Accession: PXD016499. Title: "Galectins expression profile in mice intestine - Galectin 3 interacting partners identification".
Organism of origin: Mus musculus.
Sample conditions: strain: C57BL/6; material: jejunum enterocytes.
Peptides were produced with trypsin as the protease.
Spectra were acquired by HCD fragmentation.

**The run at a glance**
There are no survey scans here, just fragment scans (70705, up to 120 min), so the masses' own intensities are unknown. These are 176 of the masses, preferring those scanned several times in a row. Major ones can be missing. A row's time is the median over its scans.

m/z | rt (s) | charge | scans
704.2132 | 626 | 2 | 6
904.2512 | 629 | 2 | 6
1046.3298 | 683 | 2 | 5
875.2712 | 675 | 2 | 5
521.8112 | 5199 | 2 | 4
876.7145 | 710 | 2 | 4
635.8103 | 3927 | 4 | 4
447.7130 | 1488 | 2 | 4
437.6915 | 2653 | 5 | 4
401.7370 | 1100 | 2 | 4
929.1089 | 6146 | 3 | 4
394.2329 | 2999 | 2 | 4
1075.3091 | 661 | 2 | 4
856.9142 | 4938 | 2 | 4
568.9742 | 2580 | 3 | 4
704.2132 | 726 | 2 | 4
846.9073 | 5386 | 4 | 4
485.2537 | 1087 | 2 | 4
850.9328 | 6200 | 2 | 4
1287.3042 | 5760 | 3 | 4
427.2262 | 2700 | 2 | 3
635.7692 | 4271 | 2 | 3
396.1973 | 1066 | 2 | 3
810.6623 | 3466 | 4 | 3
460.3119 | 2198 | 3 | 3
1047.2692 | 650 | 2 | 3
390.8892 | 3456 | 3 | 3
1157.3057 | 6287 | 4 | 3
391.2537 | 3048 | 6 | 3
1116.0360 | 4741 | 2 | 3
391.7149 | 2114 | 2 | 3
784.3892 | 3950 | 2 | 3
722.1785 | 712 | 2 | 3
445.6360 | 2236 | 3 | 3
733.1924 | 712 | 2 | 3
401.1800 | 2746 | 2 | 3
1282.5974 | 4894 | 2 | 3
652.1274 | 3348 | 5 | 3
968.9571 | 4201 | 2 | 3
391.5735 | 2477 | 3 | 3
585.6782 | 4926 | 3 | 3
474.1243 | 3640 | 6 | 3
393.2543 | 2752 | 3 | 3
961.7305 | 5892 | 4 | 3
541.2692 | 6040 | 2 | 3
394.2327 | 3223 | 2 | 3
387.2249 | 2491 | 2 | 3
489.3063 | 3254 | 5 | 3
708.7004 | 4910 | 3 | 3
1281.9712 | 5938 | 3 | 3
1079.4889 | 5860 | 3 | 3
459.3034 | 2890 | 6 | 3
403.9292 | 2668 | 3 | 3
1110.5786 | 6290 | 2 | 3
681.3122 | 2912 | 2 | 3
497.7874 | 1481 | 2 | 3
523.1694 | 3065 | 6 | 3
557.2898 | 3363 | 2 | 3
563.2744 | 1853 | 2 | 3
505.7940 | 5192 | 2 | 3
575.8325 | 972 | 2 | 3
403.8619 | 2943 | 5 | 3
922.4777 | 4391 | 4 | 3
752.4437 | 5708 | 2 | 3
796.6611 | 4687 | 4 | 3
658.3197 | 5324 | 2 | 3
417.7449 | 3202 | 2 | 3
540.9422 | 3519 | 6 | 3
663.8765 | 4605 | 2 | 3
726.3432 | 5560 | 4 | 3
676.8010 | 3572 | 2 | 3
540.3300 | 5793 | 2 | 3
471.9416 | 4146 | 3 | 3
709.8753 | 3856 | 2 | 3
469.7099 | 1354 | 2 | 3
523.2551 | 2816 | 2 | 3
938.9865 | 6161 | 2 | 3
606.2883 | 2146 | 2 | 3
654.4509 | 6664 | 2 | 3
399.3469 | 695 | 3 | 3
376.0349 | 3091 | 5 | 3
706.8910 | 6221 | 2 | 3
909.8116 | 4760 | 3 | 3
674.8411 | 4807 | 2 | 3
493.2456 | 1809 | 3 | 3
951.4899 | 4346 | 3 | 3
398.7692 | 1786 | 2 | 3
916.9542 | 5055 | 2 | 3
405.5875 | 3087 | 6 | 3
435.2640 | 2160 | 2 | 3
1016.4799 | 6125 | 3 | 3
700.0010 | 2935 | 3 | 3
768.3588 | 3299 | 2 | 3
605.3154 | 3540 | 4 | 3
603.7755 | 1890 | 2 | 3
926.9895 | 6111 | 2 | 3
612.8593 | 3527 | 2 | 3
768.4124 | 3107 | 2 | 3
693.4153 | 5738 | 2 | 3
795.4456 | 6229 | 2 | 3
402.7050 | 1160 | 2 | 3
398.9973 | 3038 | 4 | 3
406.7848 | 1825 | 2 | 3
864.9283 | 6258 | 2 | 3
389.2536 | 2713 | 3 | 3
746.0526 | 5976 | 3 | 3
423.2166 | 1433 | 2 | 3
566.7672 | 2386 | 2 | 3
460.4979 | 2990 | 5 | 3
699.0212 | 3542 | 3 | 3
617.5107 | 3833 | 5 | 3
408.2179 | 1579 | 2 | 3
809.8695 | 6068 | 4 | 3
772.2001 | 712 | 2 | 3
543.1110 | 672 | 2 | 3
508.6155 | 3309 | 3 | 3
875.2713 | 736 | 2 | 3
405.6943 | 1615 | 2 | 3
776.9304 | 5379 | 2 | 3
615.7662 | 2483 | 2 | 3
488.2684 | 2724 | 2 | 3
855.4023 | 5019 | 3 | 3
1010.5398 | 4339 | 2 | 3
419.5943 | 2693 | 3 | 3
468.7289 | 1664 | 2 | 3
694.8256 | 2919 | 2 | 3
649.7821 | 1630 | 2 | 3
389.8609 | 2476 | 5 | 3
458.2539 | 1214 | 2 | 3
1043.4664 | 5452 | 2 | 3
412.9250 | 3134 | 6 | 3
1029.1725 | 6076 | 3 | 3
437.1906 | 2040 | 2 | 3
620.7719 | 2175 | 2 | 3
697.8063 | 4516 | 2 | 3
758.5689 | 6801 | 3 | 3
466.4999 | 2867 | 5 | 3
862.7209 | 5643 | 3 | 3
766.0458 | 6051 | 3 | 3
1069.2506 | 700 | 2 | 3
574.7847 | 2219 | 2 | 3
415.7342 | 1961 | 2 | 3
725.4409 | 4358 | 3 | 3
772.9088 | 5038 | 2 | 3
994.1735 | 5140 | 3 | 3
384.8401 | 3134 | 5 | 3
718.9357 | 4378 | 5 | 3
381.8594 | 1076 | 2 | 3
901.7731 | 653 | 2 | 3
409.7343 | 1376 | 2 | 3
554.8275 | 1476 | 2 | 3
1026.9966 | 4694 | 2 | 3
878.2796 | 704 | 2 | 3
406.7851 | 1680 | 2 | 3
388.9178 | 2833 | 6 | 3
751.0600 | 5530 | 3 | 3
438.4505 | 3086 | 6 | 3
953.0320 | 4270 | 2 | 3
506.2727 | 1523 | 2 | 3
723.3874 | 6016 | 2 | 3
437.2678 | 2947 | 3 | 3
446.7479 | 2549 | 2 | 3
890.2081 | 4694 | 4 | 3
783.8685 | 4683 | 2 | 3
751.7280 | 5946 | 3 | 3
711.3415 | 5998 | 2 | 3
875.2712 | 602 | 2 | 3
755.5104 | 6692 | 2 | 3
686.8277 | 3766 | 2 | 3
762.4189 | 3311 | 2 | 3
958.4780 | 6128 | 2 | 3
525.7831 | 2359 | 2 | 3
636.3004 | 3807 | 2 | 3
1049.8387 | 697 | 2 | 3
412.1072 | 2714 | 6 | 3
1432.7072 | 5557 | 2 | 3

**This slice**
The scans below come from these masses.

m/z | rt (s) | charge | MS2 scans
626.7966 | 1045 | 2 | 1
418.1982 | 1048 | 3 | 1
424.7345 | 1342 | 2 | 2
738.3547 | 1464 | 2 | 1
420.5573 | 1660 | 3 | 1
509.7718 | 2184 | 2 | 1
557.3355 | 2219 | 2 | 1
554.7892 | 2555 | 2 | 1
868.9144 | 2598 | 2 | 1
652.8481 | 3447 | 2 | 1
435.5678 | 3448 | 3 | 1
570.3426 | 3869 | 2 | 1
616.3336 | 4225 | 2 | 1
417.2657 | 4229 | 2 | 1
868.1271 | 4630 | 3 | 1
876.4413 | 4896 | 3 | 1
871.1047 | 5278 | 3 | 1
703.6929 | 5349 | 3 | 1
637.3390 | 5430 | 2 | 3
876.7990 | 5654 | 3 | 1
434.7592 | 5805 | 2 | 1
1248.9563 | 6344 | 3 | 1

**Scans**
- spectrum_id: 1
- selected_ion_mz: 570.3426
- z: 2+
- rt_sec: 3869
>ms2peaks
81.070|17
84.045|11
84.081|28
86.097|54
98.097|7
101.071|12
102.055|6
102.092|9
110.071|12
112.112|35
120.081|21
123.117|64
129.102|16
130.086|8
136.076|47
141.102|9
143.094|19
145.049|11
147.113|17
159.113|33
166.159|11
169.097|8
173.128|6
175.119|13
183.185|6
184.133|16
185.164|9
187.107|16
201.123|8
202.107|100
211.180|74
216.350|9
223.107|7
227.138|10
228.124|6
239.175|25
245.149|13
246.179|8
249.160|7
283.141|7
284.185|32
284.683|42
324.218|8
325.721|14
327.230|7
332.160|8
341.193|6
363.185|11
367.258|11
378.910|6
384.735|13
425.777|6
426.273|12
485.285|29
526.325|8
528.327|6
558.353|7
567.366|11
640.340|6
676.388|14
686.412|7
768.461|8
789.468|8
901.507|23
Suggested sequence: (+26)-VLSQQAAAVVK - 60%
Matched peaks:
a(2): 211.180
Imm-L/I: 86.097
Imm-K-NH3: 84.081
b(2): 239.175
y(9): 901.507
y(1): 147.113
y(1)-H2O: 129.102
Imm-Q: 101.071
Imm-Q-NH3: 84.045
y(1)-NH3: 130.086
y(2): 246.179
a(1): 98.097
y(7): 686.412
y(6): 558.353

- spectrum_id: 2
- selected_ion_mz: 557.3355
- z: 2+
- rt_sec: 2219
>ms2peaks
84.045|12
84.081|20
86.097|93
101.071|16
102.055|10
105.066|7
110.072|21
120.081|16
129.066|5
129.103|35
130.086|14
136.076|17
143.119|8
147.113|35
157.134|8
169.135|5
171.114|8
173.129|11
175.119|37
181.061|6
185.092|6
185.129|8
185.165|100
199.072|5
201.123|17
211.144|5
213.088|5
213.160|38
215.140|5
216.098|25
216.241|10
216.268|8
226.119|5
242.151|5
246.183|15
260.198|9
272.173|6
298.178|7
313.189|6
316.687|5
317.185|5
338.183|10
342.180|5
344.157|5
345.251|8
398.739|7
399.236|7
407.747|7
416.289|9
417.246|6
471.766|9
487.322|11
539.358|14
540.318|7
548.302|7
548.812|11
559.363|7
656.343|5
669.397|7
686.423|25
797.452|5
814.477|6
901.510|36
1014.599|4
Suggested sequence: VLSQQAAAVVK - 99%
Matched peaks:
a(2): 185.165
Imm-L/I: 86.097
b(2): 213.160
y(9): 901.510
y(1)-H2O: 129.103
y(1): 147.113
int. SQ: 216.098
y(7): 686.423
Imm-K-NH3: 84.081
int. LS: 201.123
Imm-Q: 101.071
y(2): 246.183
y(1)-NH3: 130.086
Imm-Q-NH3: 84.045
int. LS-CO: 173.129
y(5): 487.322
y(4): 416.289
y(3): 345.251
int. AV: 171.114
int. AV-CO: 143.119
y(8) 2+: 407.747
y(7)-NH3: 669.397
y(8)-NH3 2+: 399.236
int. AAAV: 313.189
y(8): 814.477
int. SQQ: 344.157
int. AAV: 242.151
int. QAAA: 342.180
y(8)-NH3: 797.452
y(10): 1014.599

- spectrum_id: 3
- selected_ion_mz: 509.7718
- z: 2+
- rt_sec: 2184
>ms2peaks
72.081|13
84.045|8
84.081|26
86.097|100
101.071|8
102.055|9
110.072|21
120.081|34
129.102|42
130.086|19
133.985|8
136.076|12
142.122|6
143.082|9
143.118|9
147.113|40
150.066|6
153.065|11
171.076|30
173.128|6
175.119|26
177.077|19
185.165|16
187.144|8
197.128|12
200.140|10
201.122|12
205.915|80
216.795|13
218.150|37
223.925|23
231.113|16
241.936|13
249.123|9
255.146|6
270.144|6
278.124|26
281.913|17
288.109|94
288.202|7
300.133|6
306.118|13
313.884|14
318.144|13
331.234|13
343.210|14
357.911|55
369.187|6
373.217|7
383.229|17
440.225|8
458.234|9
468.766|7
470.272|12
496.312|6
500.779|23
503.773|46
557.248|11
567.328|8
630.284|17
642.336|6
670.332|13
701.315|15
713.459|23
Suggested sequence: QLQM(ox)DVIR - 90%
Matched peaks:
Imm-L/I: 86.097
y(1): 175.119
Imm-V: 72.081
Imm-Q-NH3: 84.045
a(1): 101.071
y(2): 288.202

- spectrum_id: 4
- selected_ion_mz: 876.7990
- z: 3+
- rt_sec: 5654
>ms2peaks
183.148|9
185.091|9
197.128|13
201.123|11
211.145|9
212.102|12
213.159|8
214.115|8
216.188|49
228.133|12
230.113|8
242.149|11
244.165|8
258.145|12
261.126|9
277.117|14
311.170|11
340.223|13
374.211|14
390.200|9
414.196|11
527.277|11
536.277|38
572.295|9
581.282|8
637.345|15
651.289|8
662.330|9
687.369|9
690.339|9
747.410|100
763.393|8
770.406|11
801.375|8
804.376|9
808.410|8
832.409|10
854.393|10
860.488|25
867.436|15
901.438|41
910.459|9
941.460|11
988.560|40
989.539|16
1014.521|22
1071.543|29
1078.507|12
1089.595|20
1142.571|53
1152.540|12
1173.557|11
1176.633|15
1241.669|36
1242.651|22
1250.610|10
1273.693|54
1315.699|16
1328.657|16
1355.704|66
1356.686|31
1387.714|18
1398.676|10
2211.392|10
Suggested sequence: (ac)-IREESLMLGAVNPSTGALPFQSLR - 30%
Matched peaks:
y(6): 747.410
b(12): 1355.704
y(12): 1273.693
b(10): 1142.571
b(7): 901.438
y(9): 988.560
b(9) 2+: 536.277
b(11): 1241.669
b(9): 1071.543
y(7): 860.488
b(8): 1014.521
y(10): 1089.595
y(13): 1387.714
y(12) 2+: 637.345
y(11): 1176.633
y(6) 2+: 374.211
int. NP: 212.102
int. GAV: 228.133
int. PSTGA: 414.196
b(6): 770.406
int. VNP: 311.170
int. SL: 201.123
int. LGA: 242.149
b(9)-H2O 2+: 527.277
int. LP-CO: 183.148
int. LP: 211.145
int. PS: 185.091
int. TGA: 230.113
int. VN: 214.115

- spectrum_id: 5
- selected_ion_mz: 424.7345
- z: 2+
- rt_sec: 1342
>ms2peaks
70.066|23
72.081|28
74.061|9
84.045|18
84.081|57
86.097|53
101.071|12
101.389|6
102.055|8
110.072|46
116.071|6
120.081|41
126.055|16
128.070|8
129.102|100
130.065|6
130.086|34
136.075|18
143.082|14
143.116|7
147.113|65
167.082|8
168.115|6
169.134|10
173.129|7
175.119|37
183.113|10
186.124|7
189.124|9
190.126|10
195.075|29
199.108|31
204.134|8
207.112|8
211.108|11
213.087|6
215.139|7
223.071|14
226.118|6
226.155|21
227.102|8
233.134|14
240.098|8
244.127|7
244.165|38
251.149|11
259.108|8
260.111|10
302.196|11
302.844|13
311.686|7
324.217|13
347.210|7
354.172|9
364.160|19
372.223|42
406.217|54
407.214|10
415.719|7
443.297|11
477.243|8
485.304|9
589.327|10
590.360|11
Suggested sequence: (+26)-AEHIPAGK - 75%
Matched peaks:
y(1)-H2O: 129.102
y(1): 147.113
Imm-K-NH3: 84.081
Imm-L/I: 86.097
Imm-H: 110.072
y(4): 372.223
y(1)-NH3: 130.086
a(2): 199.108
Imm-P: 70.066
b(3): 364.160
Imm-E-H2O: 84.045
y(5): 485.304
b(2): 227.102
Imm-E: 102.055
y(2): 204.134
b(4): 477.243
y(2)-H2O: 186.124
y(6) 2+: 311.686
int. PAG: 226.118

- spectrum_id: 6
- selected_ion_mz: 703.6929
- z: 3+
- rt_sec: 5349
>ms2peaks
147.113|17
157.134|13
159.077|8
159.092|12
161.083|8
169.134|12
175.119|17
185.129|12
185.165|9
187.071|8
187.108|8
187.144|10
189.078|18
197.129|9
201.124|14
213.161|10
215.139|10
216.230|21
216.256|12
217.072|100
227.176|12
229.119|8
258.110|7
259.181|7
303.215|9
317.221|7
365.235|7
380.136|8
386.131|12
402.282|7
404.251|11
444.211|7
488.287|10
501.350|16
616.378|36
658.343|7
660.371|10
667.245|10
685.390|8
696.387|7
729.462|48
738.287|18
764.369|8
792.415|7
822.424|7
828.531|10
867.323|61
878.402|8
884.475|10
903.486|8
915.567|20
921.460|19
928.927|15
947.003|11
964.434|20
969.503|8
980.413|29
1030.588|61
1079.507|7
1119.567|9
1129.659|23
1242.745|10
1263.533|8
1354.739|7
Suggested sequence: unassigned

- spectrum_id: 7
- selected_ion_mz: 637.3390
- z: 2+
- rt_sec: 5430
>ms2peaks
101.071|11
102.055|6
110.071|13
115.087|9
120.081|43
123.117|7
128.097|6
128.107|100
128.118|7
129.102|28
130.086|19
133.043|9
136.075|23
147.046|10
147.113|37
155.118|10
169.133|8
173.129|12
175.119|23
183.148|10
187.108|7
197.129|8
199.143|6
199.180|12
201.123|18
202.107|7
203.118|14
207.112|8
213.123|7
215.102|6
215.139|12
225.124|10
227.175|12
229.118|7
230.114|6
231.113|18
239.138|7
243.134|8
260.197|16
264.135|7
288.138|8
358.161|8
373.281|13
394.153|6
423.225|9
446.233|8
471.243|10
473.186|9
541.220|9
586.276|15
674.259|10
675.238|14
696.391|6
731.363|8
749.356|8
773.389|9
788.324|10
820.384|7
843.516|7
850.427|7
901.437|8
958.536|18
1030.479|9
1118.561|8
Suggested sequence: (ac)-IC(cam)DDELILIK - 90%
Matched peaks:
a(1): 128.107
y(1): 147.113
y(1)-H2O: 129.102
y(1)-NH3: 130.086
y(8): 958.536
y(2): 260.197
b(5): 675.238
y(3): 373.281
b(6): 788.324
int. DELI: 471.243
int. DDEL: 473.186
Imm-C(cam): 133.043
a(2): 288.138
y(9): 1118.561
int. DEL: 358.161
y(7): 843.516
Imm-E: 102.055

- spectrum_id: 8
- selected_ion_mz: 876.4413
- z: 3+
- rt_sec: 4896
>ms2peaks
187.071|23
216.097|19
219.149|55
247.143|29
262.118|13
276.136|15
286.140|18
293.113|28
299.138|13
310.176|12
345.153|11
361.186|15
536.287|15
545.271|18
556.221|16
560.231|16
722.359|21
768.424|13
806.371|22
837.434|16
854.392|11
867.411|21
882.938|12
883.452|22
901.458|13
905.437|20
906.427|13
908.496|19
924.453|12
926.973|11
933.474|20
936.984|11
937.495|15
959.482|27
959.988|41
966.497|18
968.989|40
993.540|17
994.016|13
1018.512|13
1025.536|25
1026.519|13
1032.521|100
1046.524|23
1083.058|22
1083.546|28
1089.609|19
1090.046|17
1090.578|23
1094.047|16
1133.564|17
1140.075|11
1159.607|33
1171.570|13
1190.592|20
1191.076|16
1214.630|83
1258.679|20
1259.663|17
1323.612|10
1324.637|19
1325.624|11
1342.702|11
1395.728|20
Suggested sequence: EGVYELATFQM(ox)KPGGPALWGNAFK - 90%
Matched peaks:
y(12): 1214.630
y(18)-H2O 2+: 959.988
y(18) 2+: 968.989
y(19) 2+: 1025.536
b(19) 2+: 1046.524
b(2): 187.071
y(6): 722.359
y(17) 2+: 933.474
b(3): 286.140
y(20) 2+: 1090.046
b(5)-H2O: 560.231
y(5): 536.287
y(21) 2+: 1171.570
y(16) 2+: 882.938
y(17)-H2O 2+: 924.453
y(18)-CH4SO 2+: 936.984
y(13): 1342.702
Another precursor seems to contribute: VFNTTPDDLDLHVIYDVSHNIAK/3 at m/z 876.11, with b(2) 247.143, b(3) 361.186, y(10) 1159.607, y(11) 1258.679, y(12) 1395.728

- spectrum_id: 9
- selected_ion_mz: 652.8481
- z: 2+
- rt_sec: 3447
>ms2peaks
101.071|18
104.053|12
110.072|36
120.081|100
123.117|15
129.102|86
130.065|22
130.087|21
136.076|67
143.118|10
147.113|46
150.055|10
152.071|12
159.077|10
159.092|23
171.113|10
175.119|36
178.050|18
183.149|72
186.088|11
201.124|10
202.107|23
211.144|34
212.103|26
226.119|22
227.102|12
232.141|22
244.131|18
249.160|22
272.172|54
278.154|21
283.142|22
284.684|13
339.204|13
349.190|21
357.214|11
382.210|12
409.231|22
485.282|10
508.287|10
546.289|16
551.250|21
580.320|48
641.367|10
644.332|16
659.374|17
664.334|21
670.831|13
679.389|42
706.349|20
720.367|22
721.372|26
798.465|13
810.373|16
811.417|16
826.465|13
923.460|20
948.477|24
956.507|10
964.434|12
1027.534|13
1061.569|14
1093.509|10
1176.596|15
Suggested sequence: KDIGNIISDAMK - 99%
Matched peaks:
y(1)-H2O: 129.102
y(1): 147.113
y(9): 948.477
b(2)-H2O: 226.119
y(1)-NH3: 130.087
y(5): 551.250
y(3): 349.190
y(6): 664.334
y(2): 278.154
b(2): 244.131
prec-NH3 2+: 644.332
y(11): 1176.596
y(10): 1061.569
b(10): 1027.534
b(3)-H2O: 339.204
Imm-M: 104.053
b(2)-NH3: 227.102
b(3): 357.214
b(9): 956.507
b(6): 641.367

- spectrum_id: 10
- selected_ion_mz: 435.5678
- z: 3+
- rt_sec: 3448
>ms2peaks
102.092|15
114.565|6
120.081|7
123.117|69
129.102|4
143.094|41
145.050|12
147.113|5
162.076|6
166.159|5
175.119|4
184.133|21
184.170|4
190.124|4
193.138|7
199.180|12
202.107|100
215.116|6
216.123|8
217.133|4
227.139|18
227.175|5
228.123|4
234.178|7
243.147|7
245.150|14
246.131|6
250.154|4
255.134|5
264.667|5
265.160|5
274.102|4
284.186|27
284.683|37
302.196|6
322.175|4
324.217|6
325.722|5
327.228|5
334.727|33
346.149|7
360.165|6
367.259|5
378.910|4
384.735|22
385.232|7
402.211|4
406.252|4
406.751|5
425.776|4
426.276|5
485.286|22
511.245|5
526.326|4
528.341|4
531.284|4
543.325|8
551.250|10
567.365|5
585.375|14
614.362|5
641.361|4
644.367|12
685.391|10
Suggested sequence: KDIGNIISDAMK - 35%
Matched peaks:
y(5): 551.250
b(5)-NH3: 511.245
y(1): 147.113
b(6): 641.361
y(1)-H2O: 129.102
y(10) 2+: 531.284

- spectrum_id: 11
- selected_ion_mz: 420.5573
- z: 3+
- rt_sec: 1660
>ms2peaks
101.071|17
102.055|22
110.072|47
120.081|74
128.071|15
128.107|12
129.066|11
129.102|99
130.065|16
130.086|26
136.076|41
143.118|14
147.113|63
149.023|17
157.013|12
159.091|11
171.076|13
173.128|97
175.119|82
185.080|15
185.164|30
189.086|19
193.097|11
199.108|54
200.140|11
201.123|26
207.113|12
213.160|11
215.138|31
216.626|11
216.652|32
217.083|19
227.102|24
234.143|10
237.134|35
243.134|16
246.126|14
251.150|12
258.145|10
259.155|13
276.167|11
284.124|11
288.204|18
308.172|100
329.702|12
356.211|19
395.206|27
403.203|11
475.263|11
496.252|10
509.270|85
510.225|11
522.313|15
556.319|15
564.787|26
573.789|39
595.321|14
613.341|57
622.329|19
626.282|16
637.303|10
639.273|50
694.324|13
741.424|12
Suggested sequence: unidentified

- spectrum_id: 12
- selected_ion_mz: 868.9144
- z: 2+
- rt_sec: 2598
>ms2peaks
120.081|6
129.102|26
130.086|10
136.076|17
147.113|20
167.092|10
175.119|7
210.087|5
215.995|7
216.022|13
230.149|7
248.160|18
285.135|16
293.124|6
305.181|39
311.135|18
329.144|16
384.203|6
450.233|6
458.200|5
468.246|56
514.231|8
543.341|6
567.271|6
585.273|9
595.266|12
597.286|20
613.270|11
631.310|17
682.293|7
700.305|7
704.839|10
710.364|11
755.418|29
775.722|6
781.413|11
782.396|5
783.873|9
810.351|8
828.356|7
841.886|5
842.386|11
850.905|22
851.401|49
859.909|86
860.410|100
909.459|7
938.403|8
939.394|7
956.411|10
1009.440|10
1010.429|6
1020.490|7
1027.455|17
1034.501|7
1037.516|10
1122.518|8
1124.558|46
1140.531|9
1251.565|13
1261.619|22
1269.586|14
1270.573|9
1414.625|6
Suggested sequence: (ac)-QGTFHSQQALEYGTK - 65%
Matched peaks:
prec-NH3 2+: 860.410
prec-H2O 2+: 859.909
y(4): 468.246
y(10): 1124.558
y(3): 305.181
y(1)-H2O: 129.102
y(11): 1261.619
y(5): 597.286
y(1): 147.113
b(3)-H2O: 311.135
y(2): 248.160
y(11) 2+: 631.310
b(9): 1027.455
Imm-Y: 136.076
int. FH: 285.135
b(3): 329.144
b(11): 1269.586
b(11)-H2O: 1251.565
b(5)-H2O: 595.266
b(5): 613.270
y(7): 781.413
y(6): 710.364
b(9)-H2O: 1009.440
y(12) 2+: 704.839
b(8): 956.411
y(9): 1037.516
y(1)-NH3: 130.086
b(10): 1140.531
a(5): 585.273
y(14) 2+: 783.873
b(8)-H2O: 938.403
b(10)-H2O: 1122.518
b(7)-H2O: 810.351
b(9) 2+: 514.231
b(8)-NH3: 939.394
b(7): 828.356
b(6)-H2O: 682.293
y(9)-NH3: 1020.490
y(8): 909.459
b(6): 700.305
y(2)-H2O: 230.149
b(9)-NH3: 1010.429
Imm-F: 120.081
y(4)-H2O: 450.233
b(12)-H2O: 1414.625
b(2)-H2O: 210.087
b(4)-H2O: 458.200

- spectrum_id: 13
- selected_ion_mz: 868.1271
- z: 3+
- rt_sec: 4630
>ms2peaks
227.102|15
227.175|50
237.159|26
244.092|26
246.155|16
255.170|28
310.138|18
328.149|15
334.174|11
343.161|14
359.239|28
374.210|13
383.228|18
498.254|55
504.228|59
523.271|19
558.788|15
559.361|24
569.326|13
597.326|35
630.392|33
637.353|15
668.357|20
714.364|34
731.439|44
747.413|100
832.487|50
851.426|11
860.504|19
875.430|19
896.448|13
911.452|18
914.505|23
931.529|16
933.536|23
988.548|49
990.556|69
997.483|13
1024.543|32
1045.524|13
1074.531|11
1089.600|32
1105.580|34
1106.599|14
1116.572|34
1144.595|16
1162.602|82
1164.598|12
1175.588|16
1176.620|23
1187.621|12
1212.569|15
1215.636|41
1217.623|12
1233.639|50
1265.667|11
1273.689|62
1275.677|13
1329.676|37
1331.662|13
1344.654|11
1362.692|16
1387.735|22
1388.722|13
Suggested sequence: IREESLM(ox)LGAVNPSTGALPFQSLR - 90%
Matched peaks:
y(6): 747.413
y(12): 1273.689
y(9): 988.548
b(11): 1215.636
b(12): 1329.676
b(10): 1116.572
b(21)-H2O 2+: 1105.580
y(10): 1089.600
y(8)-NH3: 914.505
y(11): 1176.620
y(13): 1387.735
b(7): 875.430
y(7): 860.504
b(9) 2+: 523.271
y(8): 931.529
y(12) 2+: 637.353
b(10) 2+: 558.788
int. PSTG: 343.161
b(9): 1045.524
y(6) 2+: 374.210

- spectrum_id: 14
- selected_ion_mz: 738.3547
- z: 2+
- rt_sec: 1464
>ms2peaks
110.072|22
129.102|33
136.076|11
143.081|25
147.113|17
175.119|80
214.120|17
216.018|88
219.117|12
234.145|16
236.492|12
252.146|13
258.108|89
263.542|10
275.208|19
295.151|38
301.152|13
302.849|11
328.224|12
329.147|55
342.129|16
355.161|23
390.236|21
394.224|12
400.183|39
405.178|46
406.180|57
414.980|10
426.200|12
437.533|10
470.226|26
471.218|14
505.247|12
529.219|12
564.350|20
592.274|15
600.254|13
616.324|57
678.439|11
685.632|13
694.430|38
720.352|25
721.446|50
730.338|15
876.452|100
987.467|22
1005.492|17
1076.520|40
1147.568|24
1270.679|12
Suggested sequence: AADAAAEPYPEDKK - 99%
Matched peaks:
y(7): 876.452
b(3): 258.108
y(5): 616.324
b(4): 329.147
y(9): 1076.520
b(5): 400.183
y(1)-H2O: 129.102
int. PEDK: 470.226
b(2): 143.081
y(10): 1147.568
y(8)-H2O: 987.467
y(3): 390.236
y(2): 275.208
y(1): 147.113
int. AAA: 214.120
y(8): 1005.492
int. PED: 342.129
int. PYPEDK: 730.338
b(6): 471.218
a(4): 301.152
b(7): 600.254
Imm-Y: 136.076

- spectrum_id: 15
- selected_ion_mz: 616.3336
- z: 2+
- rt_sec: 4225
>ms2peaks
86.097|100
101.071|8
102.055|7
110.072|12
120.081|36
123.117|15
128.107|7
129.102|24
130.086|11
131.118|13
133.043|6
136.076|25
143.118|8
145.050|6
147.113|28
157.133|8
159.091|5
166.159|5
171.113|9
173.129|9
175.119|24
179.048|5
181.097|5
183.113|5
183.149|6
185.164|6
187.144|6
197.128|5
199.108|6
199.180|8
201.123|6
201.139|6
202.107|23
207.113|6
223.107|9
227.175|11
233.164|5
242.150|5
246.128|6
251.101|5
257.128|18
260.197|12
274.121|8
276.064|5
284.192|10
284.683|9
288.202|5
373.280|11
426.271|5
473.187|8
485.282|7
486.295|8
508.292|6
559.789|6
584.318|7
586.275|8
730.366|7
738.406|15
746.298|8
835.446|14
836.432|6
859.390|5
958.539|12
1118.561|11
Relative to scan 7, this peptide measures about 42.01 Da lighter. Shared peaks include scan 7's y(1), y(2), y(3), y(8) and y(9). Shifted by that mass: that scan's b(6) to 746.298.
Suggested sequence: IC(cam)DDELILIK - 99%
Matched peaks:
Imm-L/I: 86.097
y(1): 147.113
y(1)-H2O: 129.102
y(2): 260.197
y(8): 958.539
y(9): 1118.561
y(3): 373.280
y(1)-NH3: 130.086
int. DDEL: 473.187
b(2): 274.121
b(6): 746.298
Imm-E: 102.055
y(9) 2+: 559.789
Imm-C(cam): 133.043
a(2): 246.128
b(7): 859.390

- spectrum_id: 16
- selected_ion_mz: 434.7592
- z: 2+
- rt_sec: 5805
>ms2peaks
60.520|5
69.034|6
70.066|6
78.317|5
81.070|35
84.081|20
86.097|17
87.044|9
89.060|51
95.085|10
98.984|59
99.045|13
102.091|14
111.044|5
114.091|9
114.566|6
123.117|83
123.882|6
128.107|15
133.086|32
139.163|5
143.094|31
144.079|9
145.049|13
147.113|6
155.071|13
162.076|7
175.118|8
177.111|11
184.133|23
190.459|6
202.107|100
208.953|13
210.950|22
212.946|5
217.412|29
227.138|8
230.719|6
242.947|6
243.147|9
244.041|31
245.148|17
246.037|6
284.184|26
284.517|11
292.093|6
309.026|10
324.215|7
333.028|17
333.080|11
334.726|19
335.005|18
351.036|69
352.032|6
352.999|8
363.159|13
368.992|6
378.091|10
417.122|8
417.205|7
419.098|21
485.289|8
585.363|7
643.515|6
Suggested sequence: unidentified

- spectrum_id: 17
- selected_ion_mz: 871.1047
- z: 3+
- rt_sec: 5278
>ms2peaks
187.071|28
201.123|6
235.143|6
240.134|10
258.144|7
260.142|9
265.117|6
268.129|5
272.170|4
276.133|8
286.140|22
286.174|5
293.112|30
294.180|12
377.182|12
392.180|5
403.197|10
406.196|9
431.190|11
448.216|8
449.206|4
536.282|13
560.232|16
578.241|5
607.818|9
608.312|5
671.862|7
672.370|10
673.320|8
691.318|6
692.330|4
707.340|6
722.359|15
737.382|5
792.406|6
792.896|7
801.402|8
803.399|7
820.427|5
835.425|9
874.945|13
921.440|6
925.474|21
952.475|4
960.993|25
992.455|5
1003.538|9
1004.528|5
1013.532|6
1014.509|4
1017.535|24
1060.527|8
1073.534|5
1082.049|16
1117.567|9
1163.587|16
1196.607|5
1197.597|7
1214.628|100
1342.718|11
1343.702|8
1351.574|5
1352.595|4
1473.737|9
Compared with scan 8, this peptide measures about 16.01 Da lighter. Shared peaks include scan 8's b(2), b(3), y(5), y(6), y(12) and y(13). Shifted by that mass, divided by the ion's charge: that scan's y(16) 2+ to 874.945, y(17) 2+ to 925.474, y(18) 2+ to 960.993, y(19) 2+ to 1017.535, y(20) 2+ to 1082.049.
Suggested sequence: EGVYELATFQMKPGGPALWGNAFK - 99%
Matched peaks:
y(12): 1214.628
int. YE: 293.112
b(2): 187.071
y(18) 2+: 960.993
y(19) 2+: 1017.535
b(3): 286.140
y(17) 2+: 925.474
y(20) 2+: 1082.049
b(5)-H2O: 560.232
y(21) 2+: 1163.587
y(6): 722.359
y(16) 2+: 874.945
y(5): 536.282
y(2): 294.180
int. TFQ: 377.182
y(13): 1342.718
b(4)-H2O: 431.190
y(4) 2+: 240.134
y(13) 2+ 13C: 672.370
y(9): 1003.538
int. MK: 260.142
y(11): 1117.567
y(12) 2+: 607.818
int. YEL: 406.196
y(15) 2+: 801.402
int. FQ: 276.133
int. ATFQ: 448.216
b(6)-H2O: 673.320
y(15)-NH3 2+: 792.896
y(13) 2+: 671.862
a(3): 258.144
y(12)-NH3: 1197.597
int. YE-CO: 265.117
b(6): 691.318
b(5): 578.241
y(20)-NH3 2+: 1073.534
int. LAT: 286.174
y(14) 2+: 737.382
b(9)-H2O: 992.455
b(3)-H2O: 268.129
int. VYE: 392.180
b(4): 449.206
y(18)-NH3 2+: 952.475

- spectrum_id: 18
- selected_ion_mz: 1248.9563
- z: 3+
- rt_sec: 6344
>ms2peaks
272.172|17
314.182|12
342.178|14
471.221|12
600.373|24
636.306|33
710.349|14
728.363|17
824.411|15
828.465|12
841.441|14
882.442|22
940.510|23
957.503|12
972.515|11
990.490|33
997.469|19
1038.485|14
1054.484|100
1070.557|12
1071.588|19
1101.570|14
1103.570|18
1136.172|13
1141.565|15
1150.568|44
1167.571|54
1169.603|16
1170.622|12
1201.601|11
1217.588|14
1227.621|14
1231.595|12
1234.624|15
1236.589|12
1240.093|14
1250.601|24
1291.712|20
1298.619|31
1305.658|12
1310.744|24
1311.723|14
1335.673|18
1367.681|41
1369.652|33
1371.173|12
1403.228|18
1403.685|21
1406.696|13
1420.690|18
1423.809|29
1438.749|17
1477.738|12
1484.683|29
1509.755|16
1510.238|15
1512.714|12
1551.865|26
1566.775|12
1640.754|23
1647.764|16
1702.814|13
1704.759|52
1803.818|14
Suggested sequence: NAGVEGSLIVEKILQSSSEVGYDAMLGDFVNM(ox)VEK - 99%
Matched peaks:
y(9): 1054.484
y(10): 1167.571
y(15): 1704.759
y(10)-NH3: 1150.568
y(5): 636.306
y(12): 1369.652
y(9)-CH4SO: 990.490
y(11): 1298.619
y(13): 1484.683
b(14): 1423.809
b(15): 1551.865
b(13): 1310.744
b(10): 940.510
y(7): 882.442
y(8): 997.469
y(10)-CH4SO: 1103.570
y(13)-CH4SO: 1420.690
b(8): 728.363
y(14): 1647.764
b(9)-NH3: 824.411
y(11)-CH4SO: 1234.624
prec-CH4SO 3+: 1227.621
b(4): 342.178
b(8)-H2O: 710.349
b(9): 841.441
y(16): 1803.818
a(4): 314.182
b(5): 471.221
y(12)-CH4SO: 1305.658

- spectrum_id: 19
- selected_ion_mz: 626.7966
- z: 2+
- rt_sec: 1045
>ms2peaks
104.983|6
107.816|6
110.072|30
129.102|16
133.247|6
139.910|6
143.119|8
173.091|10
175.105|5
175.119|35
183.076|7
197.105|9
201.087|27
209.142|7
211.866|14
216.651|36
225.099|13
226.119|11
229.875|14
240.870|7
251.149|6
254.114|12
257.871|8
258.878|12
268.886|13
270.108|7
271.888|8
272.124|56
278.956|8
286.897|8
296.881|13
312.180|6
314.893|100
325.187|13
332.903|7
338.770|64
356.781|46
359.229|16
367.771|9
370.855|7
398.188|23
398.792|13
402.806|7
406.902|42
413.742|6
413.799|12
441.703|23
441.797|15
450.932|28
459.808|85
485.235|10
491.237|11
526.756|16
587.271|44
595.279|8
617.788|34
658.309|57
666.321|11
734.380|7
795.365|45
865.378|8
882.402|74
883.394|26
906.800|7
Suggested sequence: EAAVSHAGSMHR - 99%
Matched peaks:
y(8): 882.402
y(6): 658.309
b(3): 272.124
y(7): 795.365
y(5): 587.271
y(1): 175.119
prec-H2O 2+: 617.788
Imm-H: 110.072
b(2): 201.087
y(8) 2+: 441.703
y(7) 2+: 398.188
y(10) 2+: 526.756
int. SH: 225.099
b(3)-H2O: 254.114
b(7): 666.321
y(9) 2+: 491.237
a(2): 173.091
int. SH-CO: 197.105
b(6): 595.279
y(8)-NH3: 865.378
b(2)-H2O: 183.076
y(2): 312.180

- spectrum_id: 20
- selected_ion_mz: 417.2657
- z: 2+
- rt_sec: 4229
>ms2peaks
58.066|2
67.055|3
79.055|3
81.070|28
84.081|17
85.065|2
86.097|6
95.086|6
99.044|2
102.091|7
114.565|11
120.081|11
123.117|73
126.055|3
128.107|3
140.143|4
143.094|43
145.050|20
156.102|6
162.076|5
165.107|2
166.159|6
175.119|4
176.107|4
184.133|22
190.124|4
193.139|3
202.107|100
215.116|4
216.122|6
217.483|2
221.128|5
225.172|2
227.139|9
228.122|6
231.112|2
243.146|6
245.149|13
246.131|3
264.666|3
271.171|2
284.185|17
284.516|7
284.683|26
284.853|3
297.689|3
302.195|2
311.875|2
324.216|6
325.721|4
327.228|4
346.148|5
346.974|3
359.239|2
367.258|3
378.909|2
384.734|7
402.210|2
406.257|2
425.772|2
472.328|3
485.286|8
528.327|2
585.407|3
Suggested sequence: FTLLALR - 60%
Matched peaks:
Imm-F: 120.081
Imm-L/I: 86.097
a(2): 221.128
y(1): 175.119
y(5): 585.407
y(4): 472.328
y(3): 359.239
b(2)-H2O: 231.112
y(2)-NH3: 271.171
b(5)-H2O: 528.327

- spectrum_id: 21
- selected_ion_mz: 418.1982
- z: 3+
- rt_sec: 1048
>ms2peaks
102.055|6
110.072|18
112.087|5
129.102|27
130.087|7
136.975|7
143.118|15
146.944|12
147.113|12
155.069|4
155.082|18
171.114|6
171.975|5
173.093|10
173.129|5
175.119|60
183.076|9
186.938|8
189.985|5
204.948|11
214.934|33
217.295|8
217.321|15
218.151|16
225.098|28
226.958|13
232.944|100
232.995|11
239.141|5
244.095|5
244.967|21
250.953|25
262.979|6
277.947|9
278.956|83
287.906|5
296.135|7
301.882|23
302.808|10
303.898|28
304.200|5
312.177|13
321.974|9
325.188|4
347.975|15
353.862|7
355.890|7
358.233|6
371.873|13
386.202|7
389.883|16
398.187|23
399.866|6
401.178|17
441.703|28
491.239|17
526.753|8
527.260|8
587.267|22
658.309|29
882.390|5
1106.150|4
The same neutral mass as scan 19, at another charge and at about the same time. The peaks in common include that scan's y(2), y(5), y(6), y(7) 2+, y(8), y(8) 2+, y(9) 2+ and y(10) 2+.
Suggested sequence: EAAVSHAGSMHR - 99%
Matched peaks:
y(1): 175.119
y(6): 658.309
y(8) 2+: 441.703
y(7) 2+: 398.187
y(5): 587.267
Imm-H: 110.072
y(9) 2+: 491.239
y(2): 312.177
a(2): 173.093
b(2)-H2O: 183.076
y(10) 2+: 526.753
int. SHA: 296.135
a(1): 102.055
y(8): 882.390
Imm-R-NH3: 112.087

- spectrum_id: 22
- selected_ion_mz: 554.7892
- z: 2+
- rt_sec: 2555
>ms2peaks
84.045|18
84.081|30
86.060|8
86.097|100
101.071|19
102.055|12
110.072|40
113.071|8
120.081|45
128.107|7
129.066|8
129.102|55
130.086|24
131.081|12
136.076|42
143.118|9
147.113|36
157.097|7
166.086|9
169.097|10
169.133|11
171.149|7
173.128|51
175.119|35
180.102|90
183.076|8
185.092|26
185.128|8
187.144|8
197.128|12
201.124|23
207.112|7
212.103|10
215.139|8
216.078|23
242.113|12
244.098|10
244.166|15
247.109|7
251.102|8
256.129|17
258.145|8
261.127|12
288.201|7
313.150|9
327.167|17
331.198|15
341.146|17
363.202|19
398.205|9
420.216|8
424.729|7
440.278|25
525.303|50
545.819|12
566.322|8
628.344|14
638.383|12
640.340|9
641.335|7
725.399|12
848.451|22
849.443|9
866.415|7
Suggested sequence: LM(ox)PAFTTPSK - 90%
Matched peaks:
Imm-L/I: 86.097
y(1)-H2O: 129.102
Imm-F: 120.081
y(1): 147.113
Imm-K-NH3: 84.081
y(1)-NH3: 130.086
y(8): 848.451
y(3): 331.198
b(2): 261.127
b(2)-CH4SO: 197.128
y(5)-H2O 2+: 258.145
y(8) 2+: 424.729

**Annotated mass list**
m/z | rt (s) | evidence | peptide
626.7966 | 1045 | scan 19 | EAAVSHAGSMHR
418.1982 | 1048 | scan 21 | EAAVSHAGSMHR
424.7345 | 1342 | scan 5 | (+26)-AEHIPAGK (uncertain)
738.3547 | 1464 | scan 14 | AADAAAEPYPEDKK
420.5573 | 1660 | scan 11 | not assigned
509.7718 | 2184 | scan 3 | QLQM(ox)DVIR
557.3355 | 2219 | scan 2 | VLSQQAAAVVK
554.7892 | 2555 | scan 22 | LM(ox)PAFTTPSK
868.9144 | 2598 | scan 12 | (ac)-QGTFHSQQALEYGTK (uncertain)
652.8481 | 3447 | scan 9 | KDIGNIISDAMK
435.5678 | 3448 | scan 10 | KDIGNIISDAMK (only a guess)
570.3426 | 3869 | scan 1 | (+26)-VLSQQAAAVVK (uncertain)
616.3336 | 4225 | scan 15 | IC(cam)DDELILIK
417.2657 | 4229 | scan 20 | FTLLALR (uncertain)
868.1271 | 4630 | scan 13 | IREESLM(ox)LGAVNPSTGALPFQSLR
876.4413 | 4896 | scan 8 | EGVYELATFQM(ox)KPGGPALWGNAFK
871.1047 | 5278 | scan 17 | EGVYELATFQMKPGGPALWGNAFK
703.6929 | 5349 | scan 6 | not assigned
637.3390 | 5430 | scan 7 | (ac)-IC(cam)DDELILIK
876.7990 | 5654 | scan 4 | (ac)-IREESLMLGAVNPSTGALPFQSLR (only a guess)
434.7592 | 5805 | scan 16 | not assigned
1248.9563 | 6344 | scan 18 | NAGVEGSLIVEKILQSSSEVGYDAMLGDFVNM(ox)VEK